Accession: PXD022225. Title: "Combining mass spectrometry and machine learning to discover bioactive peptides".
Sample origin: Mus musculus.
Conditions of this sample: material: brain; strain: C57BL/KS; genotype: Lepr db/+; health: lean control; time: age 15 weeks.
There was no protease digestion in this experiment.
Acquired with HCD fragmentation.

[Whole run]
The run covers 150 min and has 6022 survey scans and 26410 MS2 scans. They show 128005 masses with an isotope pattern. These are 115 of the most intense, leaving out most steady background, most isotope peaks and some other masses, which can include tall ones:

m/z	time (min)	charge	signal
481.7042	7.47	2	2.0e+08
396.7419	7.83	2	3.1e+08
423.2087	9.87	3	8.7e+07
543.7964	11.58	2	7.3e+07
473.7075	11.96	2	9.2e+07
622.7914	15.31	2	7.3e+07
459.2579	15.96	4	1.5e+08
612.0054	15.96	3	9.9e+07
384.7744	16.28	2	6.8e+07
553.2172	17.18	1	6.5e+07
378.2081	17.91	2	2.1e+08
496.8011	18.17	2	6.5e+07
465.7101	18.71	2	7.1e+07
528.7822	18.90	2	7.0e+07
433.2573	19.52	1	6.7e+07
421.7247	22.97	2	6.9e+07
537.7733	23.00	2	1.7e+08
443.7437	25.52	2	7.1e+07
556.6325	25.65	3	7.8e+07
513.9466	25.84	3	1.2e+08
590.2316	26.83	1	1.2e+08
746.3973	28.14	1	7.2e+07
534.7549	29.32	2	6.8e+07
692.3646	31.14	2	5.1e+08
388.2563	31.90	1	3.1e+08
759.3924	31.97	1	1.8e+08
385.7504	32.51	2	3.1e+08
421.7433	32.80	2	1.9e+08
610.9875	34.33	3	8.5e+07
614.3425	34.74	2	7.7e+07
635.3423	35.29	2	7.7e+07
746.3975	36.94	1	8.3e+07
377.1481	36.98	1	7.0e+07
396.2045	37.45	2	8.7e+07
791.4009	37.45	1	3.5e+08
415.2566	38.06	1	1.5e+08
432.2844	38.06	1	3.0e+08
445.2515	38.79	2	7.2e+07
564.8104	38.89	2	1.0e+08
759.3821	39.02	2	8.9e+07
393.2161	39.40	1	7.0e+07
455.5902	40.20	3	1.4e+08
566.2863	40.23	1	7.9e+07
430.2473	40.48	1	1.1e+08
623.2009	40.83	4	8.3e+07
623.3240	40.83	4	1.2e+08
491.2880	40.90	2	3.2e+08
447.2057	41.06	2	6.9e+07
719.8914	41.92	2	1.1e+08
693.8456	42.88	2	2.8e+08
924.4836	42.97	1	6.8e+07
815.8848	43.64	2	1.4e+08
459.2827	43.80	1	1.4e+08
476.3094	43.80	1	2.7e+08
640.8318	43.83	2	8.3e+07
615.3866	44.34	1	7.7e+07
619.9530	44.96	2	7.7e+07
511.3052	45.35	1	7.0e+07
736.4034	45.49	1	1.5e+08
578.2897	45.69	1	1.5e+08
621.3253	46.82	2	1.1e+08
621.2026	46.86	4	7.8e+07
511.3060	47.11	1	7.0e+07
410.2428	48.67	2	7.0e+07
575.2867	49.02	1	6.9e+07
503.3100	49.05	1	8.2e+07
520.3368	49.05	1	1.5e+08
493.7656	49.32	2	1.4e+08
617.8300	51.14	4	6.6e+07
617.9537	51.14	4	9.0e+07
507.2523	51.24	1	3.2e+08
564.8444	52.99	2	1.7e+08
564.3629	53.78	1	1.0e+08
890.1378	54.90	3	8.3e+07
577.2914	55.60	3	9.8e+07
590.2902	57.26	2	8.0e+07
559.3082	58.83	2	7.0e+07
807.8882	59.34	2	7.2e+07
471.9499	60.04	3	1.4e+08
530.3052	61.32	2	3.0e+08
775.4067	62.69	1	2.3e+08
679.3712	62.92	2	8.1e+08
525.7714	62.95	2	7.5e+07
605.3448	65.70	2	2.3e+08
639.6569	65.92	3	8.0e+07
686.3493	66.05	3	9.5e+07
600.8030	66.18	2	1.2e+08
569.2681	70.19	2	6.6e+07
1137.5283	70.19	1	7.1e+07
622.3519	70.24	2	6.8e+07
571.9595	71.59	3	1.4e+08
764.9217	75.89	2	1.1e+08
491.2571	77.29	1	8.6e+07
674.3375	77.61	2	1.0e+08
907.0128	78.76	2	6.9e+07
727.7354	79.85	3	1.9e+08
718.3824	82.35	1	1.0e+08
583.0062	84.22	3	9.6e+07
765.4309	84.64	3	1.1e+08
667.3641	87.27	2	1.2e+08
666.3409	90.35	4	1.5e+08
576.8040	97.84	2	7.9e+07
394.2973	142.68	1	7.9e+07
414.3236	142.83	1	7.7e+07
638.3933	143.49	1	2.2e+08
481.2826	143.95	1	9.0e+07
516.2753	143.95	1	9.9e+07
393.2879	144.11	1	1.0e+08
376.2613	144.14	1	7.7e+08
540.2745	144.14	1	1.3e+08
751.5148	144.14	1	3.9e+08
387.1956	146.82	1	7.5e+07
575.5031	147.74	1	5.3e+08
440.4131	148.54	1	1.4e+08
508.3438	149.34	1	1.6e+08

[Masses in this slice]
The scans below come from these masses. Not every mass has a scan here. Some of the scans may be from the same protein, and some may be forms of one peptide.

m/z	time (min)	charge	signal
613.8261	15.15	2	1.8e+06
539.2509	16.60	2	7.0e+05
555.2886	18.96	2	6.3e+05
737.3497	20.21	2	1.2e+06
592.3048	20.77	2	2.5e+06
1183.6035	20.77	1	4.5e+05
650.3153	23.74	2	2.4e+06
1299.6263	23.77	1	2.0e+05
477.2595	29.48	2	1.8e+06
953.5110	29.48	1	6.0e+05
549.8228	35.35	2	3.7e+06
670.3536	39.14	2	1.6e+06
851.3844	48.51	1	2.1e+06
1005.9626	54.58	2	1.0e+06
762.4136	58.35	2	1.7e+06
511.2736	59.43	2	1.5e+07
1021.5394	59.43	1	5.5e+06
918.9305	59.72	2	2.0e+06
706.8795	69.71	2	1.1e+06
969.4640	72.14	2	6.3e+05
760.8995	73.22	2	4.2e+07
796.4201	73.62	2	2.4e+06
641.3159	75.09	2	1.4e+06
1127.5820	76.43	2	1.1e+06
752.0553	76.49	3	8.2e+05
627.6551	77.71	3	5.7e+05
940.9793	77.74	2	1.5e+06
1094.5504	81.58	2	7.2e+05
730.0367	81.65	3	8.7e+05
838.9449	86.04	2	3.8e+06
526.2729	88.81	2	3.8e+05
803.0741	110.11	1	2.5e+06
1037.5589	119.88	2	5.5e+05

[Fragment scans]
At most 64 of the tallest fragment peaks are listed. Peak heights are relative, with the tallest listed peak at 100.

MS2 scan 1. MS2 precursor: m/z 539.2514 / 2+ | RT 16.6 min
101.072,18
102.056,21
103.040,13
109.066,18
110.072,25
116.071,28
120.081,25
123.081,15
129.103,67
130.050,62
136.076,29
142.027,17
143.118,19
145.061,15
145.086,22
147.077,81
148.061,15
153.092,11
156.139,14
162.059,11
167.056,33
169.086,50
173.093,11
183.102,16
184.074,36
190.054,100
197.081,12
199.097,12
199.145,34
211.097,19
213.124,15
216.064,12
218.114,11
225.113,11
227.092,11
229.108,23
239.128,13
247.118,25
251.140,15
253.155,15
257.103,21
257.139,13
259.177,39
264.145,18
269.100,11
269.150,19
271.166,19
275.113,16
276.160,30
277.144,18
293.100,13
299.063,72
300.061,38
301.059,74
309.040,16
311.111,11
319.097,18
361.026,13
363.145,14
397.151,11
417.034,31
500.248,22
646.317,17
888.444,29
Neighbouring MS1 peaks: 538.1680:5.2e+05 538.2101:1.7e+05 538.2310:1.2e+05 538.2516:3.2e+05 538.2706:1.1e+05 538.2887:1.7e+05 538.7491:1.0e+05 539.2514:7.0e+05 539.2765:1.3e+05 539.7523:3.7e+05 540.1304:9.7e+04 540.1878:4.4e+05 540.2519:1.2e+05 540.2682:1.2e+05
Fragment ions: y1+ at 147.077, y2+ at 218.114, y6+ at 646.317, y8+ at 888.444, b1+ at 190.054, b2+ at 319.097, y1-NH3+ at 130.050, a1+ at 162.059, immonium Q at 101.072, immonium E at 102.056
Top candidate: [Acetyl]-M[Oxidation]EIKDQGAQ, probability 99%

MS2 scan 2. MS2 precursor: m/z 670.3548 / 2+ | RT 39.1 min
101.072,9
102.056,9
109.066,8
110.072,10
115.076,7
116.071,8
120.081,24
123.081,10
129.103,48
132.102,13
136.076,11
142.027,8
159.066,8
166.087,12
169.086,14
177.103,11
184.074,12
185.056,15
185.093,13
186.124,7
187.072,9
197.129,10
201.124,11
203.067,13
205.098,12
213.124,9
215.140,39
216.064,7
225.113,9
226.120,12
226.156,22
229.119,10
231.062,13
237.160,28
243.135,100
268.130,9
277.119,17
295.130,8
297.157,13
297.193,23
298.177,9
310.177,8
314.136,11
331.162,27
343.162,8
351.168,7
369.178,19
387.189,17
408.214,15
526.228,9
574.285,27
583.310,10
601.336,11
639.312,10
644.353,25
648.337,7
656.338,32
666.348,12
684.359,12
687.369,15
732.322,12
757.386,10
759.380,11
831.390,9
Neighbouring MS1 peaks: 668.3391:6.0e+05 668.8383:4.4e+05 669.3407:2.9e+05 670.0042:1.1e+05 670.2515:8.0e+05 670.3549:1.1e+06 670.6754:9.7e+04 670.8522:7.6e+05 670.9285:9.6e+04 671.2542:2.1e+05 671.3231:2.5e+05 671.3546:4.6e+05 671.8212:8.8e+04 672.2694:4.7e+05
Fragment ions: y1+ at 132.102, y6+ at 656.338, y7+ at 757.386, b2+ at 185.093, b4+ at 387.189, b6+ at 583.310, b7+ at 684.359, y2-NH3+ at 229.119, y3-NH3+ at 343.162, y6-NH3+ at 639.312, b3-H2O+ at 268.130, b4-H2O+ at 369.178, b7-H2O+ at 666.348, immonium Q at 101.072
Top candidate: PSTTPVTPAQNNL, probability 90%

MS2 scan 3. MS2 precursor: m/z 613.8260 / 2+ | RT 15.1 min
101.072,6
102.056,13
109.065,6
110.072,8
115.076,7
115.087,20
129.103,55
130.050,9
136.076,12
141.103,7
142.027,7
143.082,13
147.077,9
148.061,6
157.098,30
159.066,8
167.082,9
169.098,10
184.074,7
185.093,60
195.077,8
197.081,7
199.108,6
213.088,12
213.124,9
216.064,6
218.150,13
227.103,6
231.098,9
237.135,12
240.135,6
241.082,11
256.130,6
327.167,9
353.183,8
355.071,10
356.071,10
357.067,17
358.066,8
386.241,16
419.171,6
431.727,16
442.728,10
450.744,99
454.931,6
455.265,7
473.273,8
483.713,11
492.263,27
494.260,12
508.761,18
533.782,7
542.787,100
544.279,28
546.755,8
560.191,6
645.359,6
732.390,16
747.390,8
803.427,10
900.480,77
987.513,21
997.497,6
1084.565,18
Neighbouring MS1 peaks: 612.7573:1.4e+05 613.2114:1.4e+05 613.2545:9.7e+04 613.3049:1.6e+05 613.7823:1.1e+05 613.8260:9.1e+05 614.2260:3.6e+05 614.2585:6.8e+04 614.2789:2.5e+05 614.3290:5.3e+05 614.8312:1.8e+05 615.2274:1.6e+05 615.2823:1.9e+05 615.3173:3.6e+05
Fragment ions: y2+ at 218.150, y4+ at 386.241, y5+ at 473.273, y7+ at 645.359, y8+ at 732.390, y9+ at 803.427, y10+ at 900.480, y10++ at 450.744, y11+ at 987.513, y11++ at 494.260, y12+ at 1084.565, y12++ at 542.787, b2+ at 143.082, b3+ at 240.135, b4+ at 327.167, y5-H2O+ at 455.265, y12-H2O++ at 533.782, a2+ at 115.087, int AP-CO at 141.103, int PS-CO at 157.098, int PS-H2O at 167.082, int AP at 169.098, int PS at 185.093, int APS at 256.130, int APSP at 353.183
Top candidate: AAPSPASTASPAKA, probability 99%

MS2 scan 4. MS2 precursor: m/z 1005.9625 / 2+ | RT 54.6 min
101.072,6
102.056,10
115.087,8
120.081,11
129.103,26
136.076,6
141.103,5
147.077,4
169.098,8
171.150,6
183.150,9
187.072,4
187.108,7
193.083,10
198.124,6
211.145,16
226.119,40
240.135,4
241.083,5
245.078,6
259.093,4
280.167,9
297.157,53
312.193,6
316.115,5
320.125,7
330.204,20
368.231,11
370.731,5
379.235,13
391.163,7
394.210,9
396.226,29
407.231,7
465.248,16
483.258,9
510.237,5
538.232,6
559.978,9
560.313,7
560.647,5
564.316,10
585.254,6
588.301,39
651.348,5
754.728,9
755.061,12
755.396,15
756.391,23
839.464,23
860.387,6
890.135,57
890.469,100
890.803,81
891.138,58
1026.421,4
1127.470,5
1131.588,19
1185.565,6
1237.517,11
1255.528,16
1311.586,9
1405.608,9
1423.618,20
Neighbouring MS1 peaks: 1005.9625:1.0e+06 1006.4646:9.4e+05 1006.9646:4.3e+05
Fragment ions: y2+ at 193.083, y6+ at 588.301, y8+ at 756.391, b3+ at 320.125, b4+ at 391.163, b5+ at 538.232, b11+ at 1026.421, b12+ at 1127.470, b13+ at 1255.528, b15+ at 1423.618, b13-H2O+ at 1237.517, b15-H2O+ at 1405.608, a5+ at 510.237, immonium Q at 101.072, immonium E at 102.056, immonium F at 120.081
Top candidate: FGDAFGSGASETQPAPQAVSS, probability 90%

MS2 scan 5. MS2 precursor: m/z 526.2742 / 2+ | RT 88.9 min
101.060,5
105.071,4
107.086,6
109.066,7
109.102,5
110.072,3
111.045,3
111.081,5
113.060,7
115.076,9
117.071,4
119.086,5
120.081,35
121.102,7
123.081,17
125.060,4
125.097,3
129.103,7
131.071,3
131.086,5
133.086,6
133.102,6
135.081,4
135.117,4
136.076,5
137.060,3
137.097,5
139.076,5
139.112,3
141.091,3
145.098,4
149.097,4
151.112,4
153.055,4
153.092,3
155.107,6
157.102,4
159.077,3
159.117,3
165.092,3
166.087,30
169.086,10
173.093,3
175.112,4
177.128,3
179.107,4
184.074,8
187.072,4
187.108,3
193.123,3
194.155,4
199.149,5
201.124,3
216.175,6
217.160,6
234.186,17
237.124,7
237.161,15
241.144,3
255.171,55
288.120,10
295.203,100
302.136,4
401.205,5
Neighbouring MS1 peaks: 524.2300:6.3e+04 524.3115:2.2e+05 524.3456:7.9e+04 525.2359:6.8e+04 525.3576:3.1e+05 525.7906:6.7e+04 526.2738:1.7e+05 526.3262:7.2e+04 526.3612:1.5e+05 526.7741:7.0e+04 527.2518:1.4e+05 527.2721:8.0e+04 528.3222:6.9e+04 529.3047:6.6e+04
Fragment ions: y1+ at 166.087, y2+ at 237.124, b2+ at 173.093, b3+ at 288.120, b4+ at 401.205, a2+ at 145.098, immonium F at 120.081
Top candidate: TADLLSVDAF, probability 55%; or another sequence or form, probability 45%

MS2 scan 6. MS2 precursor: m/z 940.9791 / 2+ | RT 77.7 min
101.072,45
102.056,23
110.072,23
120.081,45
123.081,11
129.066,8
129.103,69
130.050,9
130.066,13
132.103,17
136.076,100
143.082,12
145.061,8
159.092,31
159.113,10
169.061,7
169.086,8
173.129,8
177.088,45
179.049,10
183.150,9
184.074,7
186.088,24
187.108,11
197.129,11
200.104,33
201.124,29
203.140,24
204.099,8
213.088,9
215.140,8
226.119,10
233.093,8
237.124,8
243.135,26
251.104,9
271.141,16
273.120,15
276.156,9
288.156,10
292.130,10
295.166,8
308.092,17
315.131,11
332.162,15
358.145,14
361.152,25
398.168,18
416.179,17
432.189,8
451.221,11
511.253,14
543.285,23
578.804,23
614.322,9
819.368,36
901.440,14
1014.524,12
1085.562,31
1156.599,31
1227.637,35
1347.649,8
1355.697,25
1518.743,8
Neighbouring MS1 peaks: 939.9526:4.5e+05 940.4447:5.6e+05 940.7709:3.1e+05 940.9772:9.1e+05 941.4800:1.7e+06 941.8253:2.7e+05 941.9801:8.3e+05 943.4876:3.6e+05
Fragment ions: y2+ at 177.088, y3+ at 276.156, b1+ at 130.050, b3+ at 315.131, b4+ at 416.179, b8+ at 901.440, b9+ at 1014.524, b10+ at 1085.562, b10++ at 543.285, b11+ at 1156.599, b11++ at 578.804, b12+ at 1227.637, b12++ at 614.322, b13+ at 1355.697, b2-H2O+ at 169.061, b4-H2O+ at 398.168, b5-H2O+ at 511.253, a1+ at 102.056, int AAQ at 271.141, int SVT at 288.156, int YSVT at 451.221, immonium Q at 101.072, immonium Y at 136.076
Top candidate: [Acetyl]-SGQTLTDRIAAAQYSVTG, probability 99%

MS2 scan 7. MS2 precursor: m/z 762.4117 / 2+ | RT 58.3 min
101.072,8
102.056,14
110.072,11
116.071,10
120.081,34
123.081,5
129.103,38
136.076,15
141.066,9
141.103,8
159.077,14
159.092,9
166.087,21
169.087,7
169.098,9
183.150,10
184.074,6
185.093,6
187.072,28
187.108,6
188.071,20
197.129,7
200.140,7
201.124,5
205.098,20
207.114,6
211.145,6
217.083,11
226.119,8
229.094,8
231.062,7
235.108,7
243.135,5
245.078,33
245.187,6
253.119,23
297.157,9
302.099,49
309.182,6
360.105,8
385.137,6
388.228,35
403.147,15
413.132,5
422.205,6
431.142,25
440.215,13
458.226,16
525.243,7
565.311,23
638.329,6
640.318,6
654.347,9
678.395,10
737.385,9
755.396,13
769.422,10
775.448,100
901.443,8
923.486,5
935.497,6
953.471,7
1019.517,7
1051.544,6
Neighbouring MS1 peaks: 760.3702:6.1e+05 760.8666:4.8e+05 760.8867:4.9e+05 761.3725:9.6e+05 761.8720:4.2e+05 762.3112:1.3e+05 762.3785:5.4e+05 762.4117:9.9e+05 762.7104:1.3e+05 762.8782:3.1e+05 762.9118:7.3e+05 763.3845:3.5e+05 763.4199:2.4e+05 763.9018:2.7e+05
Fragment ions: y2+ at 245.187, y7+ at 769.422, b2+ at 169.098, b5+ at 458.226, b7+ at 654.347, b8+ at 755.396, b10+ at 923.486, b11+ at 1051.544, b5-H2O+ at 440.215, b8-H2O+ at 737.385, a2+ at 141.103, immonium Q at 101.072
Top candidate: APSTTPVTPAQNNLL, probability 90%

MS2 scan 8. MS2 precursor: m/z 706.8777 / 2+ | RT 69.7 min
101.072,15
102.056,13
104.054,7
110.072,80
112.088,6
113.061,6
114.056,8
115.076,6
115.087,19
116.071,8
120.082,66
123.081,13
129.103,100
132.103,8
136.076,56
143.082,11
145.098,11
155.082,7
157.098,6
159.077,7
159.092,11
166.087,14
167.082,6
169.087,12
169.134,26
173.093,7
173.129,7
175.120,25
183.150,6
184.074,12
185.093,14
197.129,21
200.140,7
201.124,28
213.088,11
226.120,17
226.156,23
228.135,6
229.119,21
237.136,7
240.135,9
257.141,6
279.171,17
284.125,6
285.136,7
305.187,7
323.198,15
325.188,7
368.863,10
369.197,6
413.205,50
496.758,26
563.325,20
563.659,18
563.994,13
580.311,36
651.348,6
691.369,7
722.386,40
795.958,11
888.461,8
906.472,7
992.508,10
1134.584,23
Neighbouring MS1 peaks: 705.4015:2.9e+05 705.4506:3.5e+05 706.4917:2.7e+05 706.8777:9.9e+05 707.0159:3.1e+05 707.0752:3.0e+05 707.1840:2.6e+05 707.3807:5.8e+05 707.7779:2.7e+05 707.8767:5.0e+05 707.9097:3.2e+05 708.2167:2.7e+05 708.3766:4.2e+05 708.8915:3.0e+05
Fragment ions: y1+ at 166.087, y2+ at 279.171, y6+ at 691.369, b2+ at 143.082, b3+ at 240.135, b6+ at 580.311, b7+ at 651.348, b8+ at 722.386, b10+ at 906.472, b12+ at 1134.584, b10-H2O+ at 888.461, a2+ at 115.087, int PDA at 284.125, int PSID at 413.205, immonium F at 120.082
Top candidate: AAPKPDAAPSIDLF, probability 99%

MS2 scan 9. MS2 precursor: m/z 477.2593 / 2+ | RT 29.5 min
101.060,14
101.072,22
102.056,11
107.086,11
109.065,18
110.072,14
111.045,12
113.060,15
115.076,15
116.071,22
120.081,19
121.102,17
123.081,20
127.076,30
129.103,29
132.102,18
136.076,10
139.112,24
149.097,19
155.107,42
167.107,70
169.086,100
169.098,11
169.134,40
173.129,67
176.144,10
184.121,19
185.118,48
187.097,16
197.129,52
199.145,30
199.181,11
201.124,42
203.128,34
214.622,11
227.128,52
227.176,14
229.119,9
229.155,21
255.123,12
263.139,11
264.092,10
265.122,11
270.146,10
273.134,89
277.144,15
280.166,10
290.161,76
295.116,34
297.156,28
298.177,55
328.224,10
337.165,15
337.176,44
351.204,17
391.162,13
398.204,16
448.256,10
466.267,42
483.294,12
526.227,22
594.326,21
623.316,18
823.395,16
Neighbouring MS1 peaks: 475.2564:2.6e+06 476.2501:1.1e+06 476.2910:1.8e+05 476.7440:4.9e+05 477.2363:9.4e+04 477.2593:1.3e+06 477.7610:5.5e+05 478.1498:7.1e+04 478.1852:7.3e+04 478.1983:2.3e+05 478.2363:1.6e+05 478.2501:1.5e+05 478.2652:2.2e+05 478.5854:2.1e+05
Fragment ions: y1+ at 132.102, b2+ at 197.129, b3+ at 298.177, b5+ at 466.267, b6+ at 594.326, y2-NH3+ at 229.119, b3-H2O+ at 280.166, b5-H2O+ at 448.256, a2+ at 169.134, immonium Q at 101.072
Top candidate: PVTPAQNNL, probability 99%

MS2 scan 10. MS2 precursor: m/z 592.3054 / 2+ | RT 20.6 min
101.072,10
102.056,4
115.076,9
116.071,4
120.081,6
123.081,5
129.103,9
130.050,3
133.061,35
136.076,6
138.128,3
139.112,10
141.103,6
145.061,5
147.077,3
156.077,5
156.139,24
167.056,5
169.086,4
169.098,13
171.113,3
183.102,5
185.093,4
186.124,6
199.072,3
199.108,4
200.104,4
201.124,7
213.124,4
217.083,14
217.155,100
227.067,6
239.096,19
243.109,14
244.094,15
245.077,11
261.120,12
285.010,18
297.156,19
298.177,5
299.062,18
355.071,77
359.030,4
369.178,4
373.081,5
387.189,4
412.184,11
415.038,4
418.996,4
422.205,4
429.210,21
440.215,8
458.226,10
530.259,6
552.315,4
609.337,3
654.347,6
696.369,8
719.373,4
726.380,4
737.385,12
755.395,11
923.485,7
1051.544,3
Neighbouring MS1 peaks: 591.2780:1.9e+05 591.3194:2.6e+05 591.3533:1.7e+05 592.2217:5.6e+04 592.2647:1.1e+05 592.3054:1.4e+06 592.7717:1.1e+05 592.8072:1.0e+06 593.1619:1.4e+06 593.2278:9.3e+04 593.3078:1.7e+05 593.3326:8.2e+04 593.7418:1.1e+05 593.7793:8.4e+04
Compared with scan 7, this peptide measures about 340.21 Da lighter. The peaks in common include that scan's b2+, b5+, b7+, b8+, b10+ and b11+. Moved by the same mass: scan 7's y7+ to 429.210 (y4+ here).
Fragment ions: y1+ at 133.061, y2+ at 261.120, y4+ at 429.210, y5+ at 530.259, y7+ at 726.380, b2+ at 169.098, b5+ at 458.226, b7+ at 654.347, b8+ at 755.395, b10+ at 923.485, b11+ at 1051.544, y2-H2O+ at 243.109, y2-NH3+ at 244.094, y4-NH3+ at 412.184, b5-H2O+ at 440.215, b8-H2O+ at 737.385, a2+ at 141.103, int PAQ at 297.156, int TPV at 298.177, int PSTT at 387.189, immonium Q at 101.072
Top candidate: APSTTPVTPAQN, probability 99%

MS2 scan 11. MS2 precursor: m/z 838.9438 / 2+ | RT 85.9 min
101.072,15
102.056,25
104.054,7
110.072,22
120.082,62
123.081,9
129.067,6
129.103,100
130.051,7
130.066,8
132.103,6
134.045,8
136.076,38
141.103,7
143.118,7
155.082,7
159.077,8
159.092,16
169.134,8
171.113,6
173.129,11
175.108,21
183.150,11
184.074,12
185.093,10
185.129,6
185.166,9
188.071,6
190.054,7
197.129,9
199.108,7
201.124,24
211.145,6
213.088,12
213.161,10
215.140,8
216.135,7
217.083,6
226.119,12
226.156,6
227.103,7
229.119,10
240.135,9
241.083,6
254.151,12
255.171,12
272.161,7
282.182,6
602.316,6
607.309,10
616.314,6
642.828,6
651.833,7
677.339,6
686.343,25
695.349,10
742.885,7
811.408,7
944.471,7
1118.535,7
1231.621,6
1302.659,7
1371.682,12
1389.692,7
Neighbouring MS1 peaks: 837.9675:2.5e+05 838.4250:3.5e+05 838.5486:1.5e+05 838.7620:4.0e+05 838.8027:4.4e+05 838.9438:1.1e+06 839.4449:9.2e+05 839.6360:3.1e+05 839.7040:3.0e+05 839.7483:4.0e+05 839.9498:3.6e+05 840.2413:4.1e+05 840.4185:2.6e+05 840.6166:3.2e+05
Fragment ions: y2+ at 175.108, b2+ at 159.077, b10+ at 944.471, b12+ at 1118.535, b13+ at 1231.621, b13++ at 616.314, b14+ at 1302.659, b14++ at 651.833, b15+ at 1389.692, b15++ at 695.349, b13-H2O++ at 607.309, b14-H2O++ at 642.828, b15-H2O+ at 1371.682, b15-H2O++ at 686.343, b16-H2O++ at 742.885
Top candidate: ASKGLGSDLDSSLASLVG, probability 90%

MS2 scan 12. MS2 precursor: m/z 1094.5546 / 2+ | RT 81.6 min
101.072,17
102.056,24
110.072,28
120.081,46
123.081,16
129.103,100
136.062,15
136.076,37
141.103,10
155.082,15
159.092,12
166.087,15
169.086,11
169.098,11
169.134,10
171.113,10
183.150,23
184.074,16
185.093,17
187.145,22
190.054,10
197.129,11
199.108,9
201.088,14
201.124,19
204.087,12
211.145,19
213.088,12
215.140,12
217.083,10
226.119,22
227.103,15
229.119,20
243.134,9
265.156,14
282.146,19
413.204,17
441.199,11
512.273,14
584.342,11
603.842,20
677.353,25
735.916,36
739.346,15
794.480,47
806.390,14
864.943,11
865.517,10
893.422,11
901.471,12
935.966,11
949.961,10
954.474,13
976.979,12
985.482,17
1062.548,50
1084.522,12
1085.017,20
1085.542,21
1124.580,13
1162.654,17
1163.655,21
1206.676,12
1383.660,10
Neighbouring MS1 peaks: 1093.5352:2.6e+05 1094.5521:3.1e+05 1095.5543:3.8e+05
Fragment ions: b3+ at 282.146, b8+ at 739.346, b10+ at 954.474, b12+ at 1124.580, b15+ at 1383.660, b17++ at 806.390, b19++ at 893.422, b20++ at 949.961, b21++ at 985.482, y2-H2O+ at 201.124, prec-CH4SO++ at 1062.548, prec-H2O++ at 1085.542
Top candidate: PPSPAM[Oxidation]AASKGLGSDLDSSLASL, probability 90%

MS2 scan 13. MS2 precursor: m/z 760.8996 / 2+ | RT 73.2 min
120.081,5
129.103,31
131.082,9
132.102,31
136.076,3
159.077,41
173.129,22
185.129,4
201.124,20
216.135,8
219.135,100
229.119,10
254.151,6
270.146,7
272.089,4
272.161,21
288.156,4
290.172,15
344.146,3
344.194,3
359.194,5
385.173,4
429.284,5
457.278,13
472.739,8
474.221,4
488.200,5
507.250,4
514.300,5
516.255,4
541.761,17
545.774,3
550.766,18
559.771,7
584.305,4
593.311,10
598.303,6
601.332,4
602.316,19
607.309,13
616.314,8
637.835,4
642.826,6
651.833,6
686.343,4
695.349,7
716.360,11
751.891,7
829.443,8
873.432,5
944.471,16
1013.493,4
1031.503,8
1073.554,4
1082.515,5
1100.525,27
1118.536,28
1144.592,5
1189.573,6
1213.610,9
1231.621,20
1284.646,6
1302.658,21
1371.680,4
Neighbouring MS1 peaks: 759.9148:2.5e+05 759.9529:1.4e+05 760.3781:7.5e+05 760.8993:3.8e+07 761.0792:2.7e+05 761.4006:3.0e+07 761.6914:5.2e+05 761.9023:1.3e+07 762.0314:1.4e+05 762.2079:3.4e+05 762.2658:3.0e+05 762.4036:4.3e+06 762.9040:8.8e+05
Against scan 11, this peptide measures about 156.09 Da lighter. Recurring here: that scan's b2+, b10+, b12+, b13+, b13++, b14+, b14++ and b15++.
Fragment ions: y1+ at 132.102, y2+ at 219.135, y3+ at 290.172, b2+ at 159.077, b4+ at 344.194, b5+ at 457.278, b6+ at 514.300, b7+ at 601.332, b8+ at 716.360, b9+ at 829.443, b10+ at 944.471, b10++ at 472.739, b11+ at 1031.503, b11++ at 516.255, b12+ at 1118.536, b12++ at 559.771, b13+ at 1231.621, b13++ at 616.314, b14+ at 1302.658, b14++ at 651.833, b15++ at 695.349, y2-H2O+ at 201.124, y3-H2O+ at 272.161, b3-NH3+ at 270.146, b7-NH3+ at 584.305, b11-H2O+ at 1013.493, b11-H2O++ at 507.250, b12-H2O+ at 1100.525, b12-H2O++ at 550.766, b13-H2O+ at 1213.610, b13-H2O++ at 607.309, b14-H2O+ at 1284.646, b14-H2O++ at 642.826, b15-H2O+ at 1371.680, b15-H2O++ at 686.343, a2+ at 131.082, a5+ at 429.284, prec-H2O++ at 751.891, int LA at 185.129, int SK at 216.135, int DL at 229.119, int SSL at 288.156, int DLD at 344.146, int SSLA at 359.194
Top candidate: ASKGLGSDLDSSLASL, probability 99%

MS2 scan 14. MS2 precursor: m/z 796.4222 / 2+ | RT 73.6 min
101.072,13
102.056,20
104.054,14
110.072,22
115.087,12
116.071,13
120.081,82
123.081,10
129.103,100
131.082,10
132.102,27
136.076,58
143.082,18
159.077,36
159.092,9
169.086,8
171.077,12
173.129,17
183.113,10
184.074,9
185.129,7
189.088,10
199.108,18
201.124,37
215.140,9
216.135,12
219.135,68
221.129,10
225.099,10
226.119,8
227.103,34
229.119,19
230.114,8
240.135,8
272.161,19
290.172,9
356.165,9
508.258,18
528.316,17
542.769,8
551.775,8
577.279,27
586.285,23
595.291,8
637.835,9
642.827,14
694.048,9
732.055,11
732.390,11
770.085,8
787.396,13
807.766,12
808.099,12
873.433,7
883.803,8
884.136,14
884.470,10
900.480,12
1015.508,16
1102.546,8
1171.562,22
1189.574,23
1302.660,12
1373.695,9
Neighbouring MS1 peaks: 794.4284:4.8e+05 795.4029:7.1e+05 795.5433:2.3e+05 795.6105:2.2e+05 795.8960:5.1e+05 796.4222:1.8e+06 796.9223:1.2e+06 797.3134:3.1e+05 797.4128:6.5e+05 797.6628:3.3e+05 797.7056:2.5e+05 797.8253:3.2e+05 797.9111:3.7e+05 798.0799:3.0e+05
Compared with scan 13, this peptide measures about 71.05 Da heavier. The peaks in common include scan 13's y1+, y2+ and y3+. Moved by the same mass, divided by the ion's charge: that scan's b5+ to 528.316 (b6+ here), b8+ to 787.396 (b9+ here), b9+ to 900.480 (b10+ here), b10+ to 1015.508 (b11+ here), b10++ to 508.258 (b11++ here).
Fragment ions: y1+ at 132.102, y2+ at 219.135, y3+ at 290.172, b2+ at 143.082, b3+ at 230.114, b6+ at 528.316, b9+ at 787.396, b10+ at 900.480, b11+ at 1015.508, b11++ at 508.258, b12+ at 1102.546, b12++ at 551.775, b13+ at 1189.574, b13++ at 595.291, b14+ at 1302.660, b15+ at 1373.695, y2-H2O+ at 201.124, y3-H2O+ at 272.161, b12-H2O++ at 542.769, b13-H2O+ at 1171.562, b13-H2O++ at 586.285, b14-H2O++ at 642.827, a2+ at 115.087
Top candidate: AASKGLGSDLDSSLASL, probability 99%

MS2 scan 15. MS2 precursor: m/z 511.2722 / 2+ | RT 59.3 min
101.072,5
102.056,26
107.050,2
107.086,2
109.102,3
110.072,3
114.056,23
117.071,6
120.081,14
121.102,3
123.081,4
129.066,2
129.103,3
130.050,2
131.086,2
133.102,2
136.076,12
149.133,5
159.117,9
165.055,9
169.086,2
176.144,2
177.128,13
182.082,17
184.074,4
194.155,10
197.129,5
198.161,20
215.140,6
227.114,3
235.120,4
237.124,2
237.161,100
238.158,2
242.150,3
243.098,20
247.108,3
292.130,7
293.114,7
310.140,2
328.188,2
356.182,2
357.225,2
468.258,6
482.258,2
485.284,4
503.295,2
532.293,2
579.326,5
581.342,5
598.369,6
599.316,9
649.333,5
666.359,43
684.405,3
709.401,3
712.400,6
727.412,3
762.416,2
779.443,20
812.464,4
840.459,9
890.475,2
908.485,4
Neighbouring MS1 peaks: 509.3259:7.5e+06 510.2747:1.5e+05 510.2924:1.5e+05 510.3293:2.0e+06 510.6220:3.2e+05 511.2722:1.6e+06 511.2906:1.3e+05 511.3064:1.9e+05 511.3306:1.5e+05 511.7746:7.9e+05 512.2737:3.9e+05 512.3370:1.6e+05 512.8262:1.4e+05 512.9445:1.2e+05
Fragment ions: y1+ at 182.082, y2+ at 310.140, y4+ at 579.326, y5+ at 666.359, y6+ at 779.443, y7+ at 908.485, b1+ at 114.056, b2+ at 243.098, b3+ at 356.182, b5+ at 599.316, b6+ at 712.400, b7+ at 840.459, y2-H2O+ at 292.130, y2-NH3+ at 293.114, y5-NH3+ at 649.333, y6-NH3+ at 762.416, y7-H2O+ at 890.475, a3+ at 328.188, a6+ at 684.405, a7+ at 812.464, int ISR at 357.225, int SRIQ at 485.284, immonium Q at 101.072, immonium E at 102.056, immonium Y at 136.076
Top candidate: [Acetyl]-AEISRIQY, probability 99%

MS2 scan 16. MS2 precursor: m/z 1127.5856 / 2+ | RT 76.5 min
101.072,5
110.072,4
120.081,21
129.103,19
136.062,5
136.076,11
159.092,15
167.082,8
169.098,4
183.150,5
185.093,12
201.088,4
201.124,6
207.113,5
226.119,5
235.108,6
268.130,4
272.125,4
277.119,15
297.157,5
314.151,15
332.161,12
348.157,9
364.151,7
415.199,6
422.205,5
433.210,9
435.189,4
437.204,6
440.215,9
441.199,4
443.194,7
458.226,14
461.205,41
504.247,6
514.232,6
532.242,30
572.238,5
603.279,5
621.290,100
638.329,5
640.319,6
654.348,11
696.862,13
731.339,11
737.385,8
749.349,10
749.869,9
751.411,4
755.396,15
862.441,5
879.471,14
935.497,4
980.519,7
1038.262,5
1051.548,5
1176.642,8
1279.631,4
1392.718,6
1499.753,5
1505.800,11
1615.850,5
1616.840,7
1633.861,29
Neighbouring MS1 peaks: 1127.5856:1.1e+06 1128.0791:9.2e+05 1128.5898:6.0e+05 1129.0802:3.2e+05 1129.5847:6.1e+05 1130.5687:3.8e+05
Against scan 7, the neutral mass is about 730.35 Da heavier. Shared peaks include scan 7's b2+, b5+, b7+, b8+ and b11+. Shifted by that mass: that scan's y7+ to 1499.753 (y14+ here).
Fragment ions: y4+ at 437.204, y6+ at 621.290, y7+ at 749.349, y8+ at 862.441, y14+ at 1499.753, b2+ at 169.098, b5+ at 458.226, b7+ at 654.348, b8+ at 755.396, b11+ at 1051.548, b13+ at 1279.631, b14+ at 1392.718, b15+ at 1505.800, b16+ at 1633.861, y3-H2O+ at 272.125, y6-H2O+ at 603.279, y7-H2O+ at 731.339, b5-H2O+ at 440.215, b8-H2O+ at 737.385, b16-H2O+ at 1615.850, b16-NH3+ at 1616.840, int PS-H2O at 167.082, int PS at 185.093, int EA at 201.088, int VT at 201.124, int SF-CO at 207.113, int QP at 226.119, int SF at 235.108, int FE at 277.119, int PAQ at 297.157, int PSF-H2O at 314.151, int PSF at 332.161, int FEA at 348.157, int SFE at 364.151, int SFEA at 435.189, int PSFE at 461.205, int PSFEA at 532.242, int PAQNNL at 638.329, immonium Q at 101.072, immonium F at 120.081
Top candidate: APSTTPVTPAQNNLLQPSFEAA, probability 90%

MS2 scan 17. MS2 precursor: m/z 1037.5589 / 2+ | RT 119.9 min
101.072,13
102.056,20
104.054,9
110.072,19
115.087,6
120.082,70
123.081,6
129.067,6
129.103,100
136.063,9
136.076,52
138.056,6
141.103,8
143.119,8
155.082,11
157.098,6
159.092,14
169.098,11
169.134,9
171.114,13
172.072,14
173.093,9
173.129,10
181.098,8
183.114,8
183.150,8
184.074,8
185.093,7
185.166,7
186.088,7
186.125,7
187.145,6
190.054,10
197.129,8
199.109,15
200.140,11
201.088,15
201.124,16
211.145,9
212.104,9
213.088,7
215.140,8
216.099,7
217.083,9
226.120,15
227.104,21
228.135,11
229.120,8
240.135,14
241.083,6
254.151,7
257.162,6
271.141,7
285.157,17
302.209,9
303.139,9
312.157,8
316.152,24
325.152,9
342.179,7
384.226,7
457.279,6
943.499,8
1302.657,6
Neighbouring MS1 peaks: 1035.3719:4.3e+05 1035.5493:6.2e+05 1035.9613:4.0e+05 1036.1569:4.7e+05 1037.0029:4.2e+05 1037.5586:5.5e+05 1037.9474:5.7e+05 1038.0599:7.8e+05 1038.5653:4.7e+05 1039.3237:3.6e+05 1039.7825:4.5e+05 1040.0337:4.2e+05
Fragment ions: y3+ at 302.209, b5+ at 457.279, b14+ at 1302.657, b20++ at 943.499, y2-H2O+ at 171.114
Top candidate: ASKGLGSDLDSSLASLVGNLGI, probability 60%; or another sequence or form, probability 40%

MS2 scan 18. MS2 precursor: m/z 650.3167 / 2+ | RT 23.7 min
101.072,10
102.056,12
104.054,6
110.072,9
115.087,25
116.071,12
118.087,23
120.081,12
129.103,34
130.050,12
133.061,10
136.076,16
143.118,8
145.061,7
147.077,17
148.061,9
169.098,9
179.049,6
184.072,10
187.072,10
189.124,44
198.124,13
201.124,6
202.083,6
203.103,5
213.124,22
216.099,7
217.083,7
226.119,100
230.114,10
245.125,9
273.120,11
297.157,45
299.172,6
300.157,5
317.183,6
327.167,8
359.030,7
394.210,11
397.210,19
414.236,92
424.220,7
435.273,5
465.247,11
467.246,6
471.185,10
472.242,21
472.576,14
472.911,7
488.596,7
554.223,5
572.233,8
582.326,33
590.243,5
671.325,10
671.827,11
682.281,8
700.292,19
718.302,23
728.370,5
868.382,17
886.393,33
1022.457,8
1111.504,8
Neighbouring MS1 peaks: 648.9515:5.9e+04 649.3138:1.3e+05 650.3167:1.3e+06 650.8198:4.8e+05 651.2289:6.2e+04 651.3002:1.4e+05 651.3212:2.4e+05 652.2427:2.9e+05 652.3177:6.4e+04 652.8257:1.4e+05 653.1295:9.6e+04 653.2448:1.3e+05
Fragment ions: y1+ at 118.087, y2+ at 189.124, y3+ at 317.183, y4+ at 414.236, y6+ at 582.326, b2+ at 145.061, b3+ at 202.083, b4+ at 273.120, b7+ at 590.243, b8+ at 718.302, b10+ at 886.393, b12+ at 1111.504, y3-H2O+ at 299.172, y3-NH3+ at 300.157, y4-NH3+ at 397.210, b3-H2O+ at 184.072, b6-H2O+ at 471.185, b7-H2O+ at 572.233, b8-H2O+ at 700.292, b10-H2O+ at 868.382, a4+ at 245.125, int SGA at 216.099, int QPA at 297.157, int TQP at 327.167, int QPAP at 394.210, int PAPQA at 465.247, immonium Q at 101.072, immonium E at 102.056
Top candidate: GSGASETQPAPQAV, probability 99%

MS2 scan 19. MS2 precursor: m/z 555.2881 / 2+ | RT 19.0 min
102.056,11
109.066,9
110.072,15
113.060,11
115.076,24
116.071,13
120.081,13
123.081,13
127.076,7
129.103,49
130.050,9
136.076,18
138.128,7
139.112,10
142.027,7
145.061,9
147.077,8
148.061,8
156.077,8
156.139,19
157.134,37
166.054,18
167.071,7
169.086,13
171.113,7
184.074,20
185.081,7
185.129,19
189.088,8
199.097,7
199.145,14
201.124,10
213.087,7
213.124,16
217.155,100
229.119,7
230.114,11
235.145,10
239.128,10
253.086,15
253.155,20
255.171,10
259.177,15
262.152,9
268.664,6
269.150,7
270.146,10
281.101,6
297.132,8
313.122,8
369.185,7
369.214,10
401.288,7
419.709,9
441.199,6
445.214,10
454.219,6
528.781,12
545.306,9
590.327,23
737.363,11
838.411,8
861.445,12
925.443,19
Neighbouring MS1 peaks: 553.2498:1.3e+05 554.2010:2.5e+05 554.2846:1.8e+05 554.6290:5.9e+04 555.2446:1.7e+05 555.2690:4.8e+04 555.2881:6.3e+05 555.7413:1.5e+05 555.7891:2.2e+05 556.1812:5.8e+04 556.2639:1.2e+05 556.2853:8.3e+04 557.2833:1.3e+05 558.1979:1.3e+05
Fragment ions: y2+ at 262.152, y6+ at 590.327, y7+ at 737.363, y7++ at 369.185, y8+ at 838.411, y8++ at 419.709, y9+ at 925.443, b2+ at 185.129, y9-CH4SO+ at 861.445, y9-H2O++ at 454.219, a2+ at 157.134
Top candidate: ALSTM[Oxidation]GSAISR, probability 90%

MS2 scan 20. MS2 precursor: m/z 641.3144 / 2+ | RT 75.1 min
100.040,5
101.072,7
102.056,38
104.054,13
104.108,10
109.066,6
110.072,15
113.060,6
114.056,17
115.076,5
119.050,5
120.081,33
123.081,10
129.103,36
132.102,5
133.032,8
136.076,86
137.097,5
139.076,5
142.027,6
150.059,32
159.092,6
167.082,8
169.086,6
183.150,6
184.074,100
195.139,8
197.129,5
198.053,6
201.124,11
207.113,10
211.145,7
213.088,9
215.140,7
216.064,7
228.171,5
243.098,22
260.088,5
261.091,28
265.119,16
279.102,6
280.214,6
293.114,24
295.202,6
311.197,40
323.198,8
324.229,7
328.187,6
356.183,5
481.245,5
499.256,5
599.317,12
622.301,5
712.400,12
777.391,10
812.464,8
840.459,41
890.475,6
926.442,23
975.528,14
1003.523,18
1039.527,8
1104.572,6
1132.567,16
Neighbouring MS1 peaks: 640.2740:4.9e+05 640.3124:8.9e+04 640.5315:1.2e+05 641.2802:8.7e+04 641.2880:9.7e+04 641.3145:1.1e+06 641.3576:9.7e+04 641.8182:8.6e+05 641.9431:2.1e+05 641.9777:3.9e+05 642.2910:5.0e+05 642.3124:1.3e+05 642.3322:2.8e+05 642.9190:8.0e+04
Against scan 15, this peptide measures about 260.08 Da heavier. Shared peaks include that scan's b1+, b2+, b3+, b5+, b6+ and b7+. Moved by the same mass: scan 15's y5+ to 926.442 (y7+ here), y6+ to 1039.527 (y8+ here).
Fragment ions: y1+ at 150.059, y2+ at 279.102, y7+ at 926.442, y8+ at 1039.527, b1+ at 114.056, b2+ at 243.098, b3+ at 356.183, b5+ at 599.317, b6+ at 712.400, b7+ at 840.459, b8+ at 1003.523, b9+ at 1132.567, y2-H2O+ at 261.091, a3+ at 328.187, a7+ at 812.464, a8+ at 975.528, a9+ at 1104.572, immonium Q at 101.072, immonium E at 102.056, immonium M at 104.054, immonium Y at 136.076
Top candidate: [Acetyl]-AEISRIQYEM, probability 99%

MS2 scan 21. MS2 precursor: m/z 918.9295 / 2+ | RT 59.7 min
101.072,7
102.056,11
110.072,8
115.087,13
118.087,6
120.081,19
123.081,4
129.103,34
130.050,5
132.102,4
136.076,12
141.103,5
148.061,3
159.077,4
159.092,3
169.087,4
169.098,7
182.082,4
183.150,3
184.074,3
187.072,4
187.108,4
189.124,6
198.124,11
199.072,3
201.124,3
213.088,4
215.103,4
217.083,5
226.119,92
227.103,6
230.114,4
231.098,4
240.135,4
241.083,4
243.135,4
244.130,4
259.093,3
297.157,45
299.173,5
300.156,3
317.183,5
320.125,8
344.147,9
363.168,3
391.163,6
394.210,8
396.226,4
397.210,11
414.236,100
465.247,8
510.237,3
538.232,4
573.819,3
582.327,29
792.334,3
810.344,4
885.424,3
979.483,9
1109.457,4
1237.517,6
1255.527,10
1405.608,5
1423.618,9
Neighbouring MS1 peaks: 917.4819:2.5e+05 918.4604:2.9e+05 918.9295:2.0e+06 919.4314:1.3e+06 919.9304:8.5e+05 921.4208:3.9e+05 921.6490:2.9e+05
Compared with scan 4, the neutral mass is about 174.07 Da lighter. Recurring here: scan 4's b3+, b4+, b5+, b13+ and b15+. Moved by the same mass: that scan's y6+ to 414.236 (y4+ here), y8+ to 582.327 (y6+ here).
Fragment ions: y1+ at 118.087, y2+ at 189.124, y3+ at 317.183, y4+ at 414.236, y6+ at 582.327, b3+ at 320.125, b4+ at 391.163, b5+ at 538.232, b9+ at 810.344, b13+ at 1255.527, b15+ at 1423.618, y3-H2O+ at 299.173, y3-NH3+ at 300.156, y4-H2O+ at 396.226, y4-NH3+ at 397.210, b9-H2O+ at 792.334, b12-H2O+ at 1109.457, b13-H2O+ at 1237.517, b15-H2O+ at 1405.608, a4+ at 363.168, a5+ at 510.237, int QPA at 297.157, int QPAP at 394.210, int PAPQA at 465.247, immonium Q at 101.072, immonium E at 102.056, immonium F at 120.081
Top candidate: FGDAFGSGASETQPAPQAV, probability 99%

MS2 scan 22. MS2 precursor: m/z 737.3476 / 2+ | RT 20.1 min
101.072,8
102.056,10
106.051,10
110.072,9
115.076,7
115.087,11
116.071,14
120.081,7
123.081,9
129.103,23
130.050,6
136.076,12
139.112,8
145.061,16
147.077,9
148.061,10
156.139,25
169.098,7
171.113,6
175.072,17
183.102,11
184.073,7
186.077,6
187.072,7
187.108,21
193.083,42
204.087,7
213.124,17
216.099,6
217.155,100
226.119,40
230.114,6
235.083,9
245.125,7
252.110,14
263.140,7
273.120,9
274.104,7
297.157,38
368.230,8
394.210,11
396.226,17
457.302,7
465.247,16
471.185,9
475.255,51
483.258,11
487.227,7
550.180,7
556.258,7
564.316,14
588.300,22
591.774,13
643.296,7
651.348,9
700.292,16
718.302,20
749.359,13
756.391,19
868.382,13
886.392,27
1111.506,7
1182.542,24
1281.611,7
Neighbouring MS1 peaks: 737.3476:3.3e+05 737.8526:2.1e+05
Against scan 18, the neutral mass is about 174.06 Da heavier. Shared peaks include scan 18's b2+, b4+, b8+, b10+ and b12+. Shifted by that mass: that scan's y4+ to 588.300 (y6+ here), y6+ to 756.391 (y8+ here).
Fragment ions: y1+ at 106.051, y2+ at 193.083, y6+ at 588.300, y8+ at 756.391, b2+ at 145.061, b4+ at 273.120, b8+ at 718.302, b10+ at 886.392, b12+ at 1111.506, b13+ at 1182.542, b14+ at 1281.611, y2-H2O+ at 175.072, b3-H2O+ at 184.073, b6-H2O+ at 471.185, b8-H2O+ at 700.292, b10-H2O+ at 868.382, a4+ at 245.125, int SGA at 216.099, int QPA at 297.157, int QPAP at 394.210, int PQAV at 396.226, int PAPQA at 465.247, int PQAVS at 483.258, int PAPQAV at 564.316, immonium Q at 101.072, immonium E at 102.056
Top candidate: GSGASETQPAPQAVSS, probability 99%

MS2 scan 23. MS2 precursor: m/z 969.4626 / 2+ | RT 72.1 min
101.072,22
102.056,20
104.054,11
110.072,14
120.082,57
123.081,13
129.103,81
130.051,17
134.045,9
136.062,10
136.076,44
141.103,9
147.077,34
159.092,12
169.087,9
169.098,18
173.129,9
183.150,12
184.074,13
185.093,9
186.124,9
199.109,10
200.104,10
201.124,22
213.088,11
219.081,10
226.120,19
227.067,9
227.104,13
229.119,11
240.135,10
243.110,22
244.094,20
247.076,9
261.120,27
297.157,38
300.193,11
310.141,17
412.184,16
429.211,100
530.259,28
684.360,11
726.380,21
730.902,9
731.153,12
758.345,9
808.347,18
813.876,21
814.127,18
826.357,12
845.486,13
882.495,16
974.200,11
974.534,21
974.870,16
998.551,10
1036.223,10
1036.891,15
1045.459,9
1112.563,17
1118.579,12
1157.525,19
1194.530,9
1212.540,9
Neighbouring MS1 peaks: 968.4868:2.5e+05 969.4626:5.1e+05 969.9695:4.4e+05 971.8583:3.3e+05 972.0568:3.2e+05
Compared with scan 10, this peptide measures about 754.31 Da heavier. Shared peaks include that scan's y2+, y4+, y5+ and y7+. Moved by the same mass: scan 10's b5+ to 1212.540 (b13+ here).
Fragment ions: y2+ at 261.120, y4+ at 429.211, y5+ at 530.259, y7+ at 726.380, y11+ at 1112.563, b9+ at 826.357, b13+ at 1212.540, y2-H2O+ at 243.110, y2-NH3+ at 244.094, y4-NH3+ at 412.184, b9-H2O+ at 808.347, b13-H2O+ at 1194.530, a2+ at 101.072, int PAQ at 297.157, immonium M at 104.054, immonium F at 120.082
Top candidate: AGFGGSFMAPSTTPVTPAQN, probability 90%

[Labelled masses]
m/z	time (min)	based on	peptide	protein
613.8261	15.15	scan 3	AAPSPASTASPAKA	Snap91
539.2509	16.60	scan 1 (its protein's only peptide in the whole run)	[Acetyl]-M[Oxidation]EIKDQGAQ	Slc4a10 (rests on one peptide)
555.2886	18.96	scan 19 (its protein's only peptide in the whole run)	ALSTM[Oxidation]GSAISR	Tpd52l2 (rests on one peptide)
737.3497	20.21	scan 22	GSGASETQPAPQAVSS	Snap91
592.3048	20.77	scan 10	APSTTPVTPAQN	Snap91
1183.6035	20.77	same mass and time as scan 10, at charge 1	APSTTPVTPAQN	Snap91
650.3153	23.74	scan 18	GSGASETQPAPQAV	Snap91
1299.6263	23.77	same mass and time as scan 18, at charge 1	GSGASETQPAPQAV	Snap91
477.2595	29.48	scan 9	PVTPAQNNL	Snap91
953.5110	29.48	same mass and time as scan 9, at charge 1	PVTPAQNNL	Snap91
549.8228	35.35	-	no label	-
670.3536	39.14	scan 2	PSTTPVTPAQNNL	Snap91
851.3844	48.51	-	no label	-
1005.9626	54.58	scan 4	FGDAFGSGASETQPAPQAVSS	Snap91
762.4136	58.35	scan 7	APSTTPVTPAQNNLL	Snap91
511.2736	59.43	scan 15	[Acetyl]-AEISRIQY	Mff
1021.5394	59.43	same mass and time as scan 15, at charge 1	[Acetyl]-AEISRIQY	Mff
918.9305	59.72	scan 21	FGDAFGSGASETQPAPQAV	Snap91
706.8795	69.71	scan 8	AAPKPDAAPSIDLF	Snap91
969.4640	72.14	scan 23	AGFGGSFMAPSTTPVTPAQN	Snap91
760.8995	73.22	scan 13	ASKGLGSDLDSSLASL	Snap91
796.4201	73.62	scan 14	AASKGLGSDLDSSLASL	Snap91
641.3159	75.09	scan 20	[Acetyl]-AEISRIQYEM	Mff
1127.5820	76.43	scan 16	APSTTPVTPAQNNLLQPSFEAA	Snap91
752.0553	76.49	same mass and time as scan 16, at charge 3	APSTTPVTPAQNNLLQPSFEAA	Snap91
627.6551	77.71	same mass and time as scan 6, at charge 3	[Acetyl]-SGQTLTDRIAAAQYSVTG	Snap91
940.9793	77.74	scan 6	[Acetyl]-SGQTLTDRIAAAQYSVTG	Snap91
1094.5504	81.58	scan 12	PPSPAM[Oxidation]AASKGLGSDLDSSLASL	Snap91
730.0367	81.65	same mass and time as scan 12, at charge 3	PPSPAM[Oxidation]AASKGLGSDLDSSLASL	Snap91
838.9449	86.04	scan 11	ASKGLGSDLDSSLASLVG	Snap91
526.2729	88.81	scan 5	TADLLSVDAF (uncertain)	Snap91, if the peptide is right
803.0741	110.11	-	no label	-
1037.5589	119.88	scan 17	ASKGLGSDLDSSLASLVGNLGI (uncertain)	Snap91, if the peptide is right

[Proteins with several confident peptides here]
- Scans 2, 3, 4, 6, 7, 8, 9, 10, 11, 12, 13, 14, 16, 18, 21, 22 and 23: 17 peptides of Clathrin coat assembly protein AP180 (Snap91, Q61548). These scans cover residues 2-19, 574-587, 618-631, 640-660, 669-698 and 740-764 of its 901 residues. Scans 5 and 17 may belong here too.
- Scans 15 and 20: 2 peptides of Mitochondrial fission factor (Mff, Q6PCP5). These scans cover residues 2-11 of its 291 residues.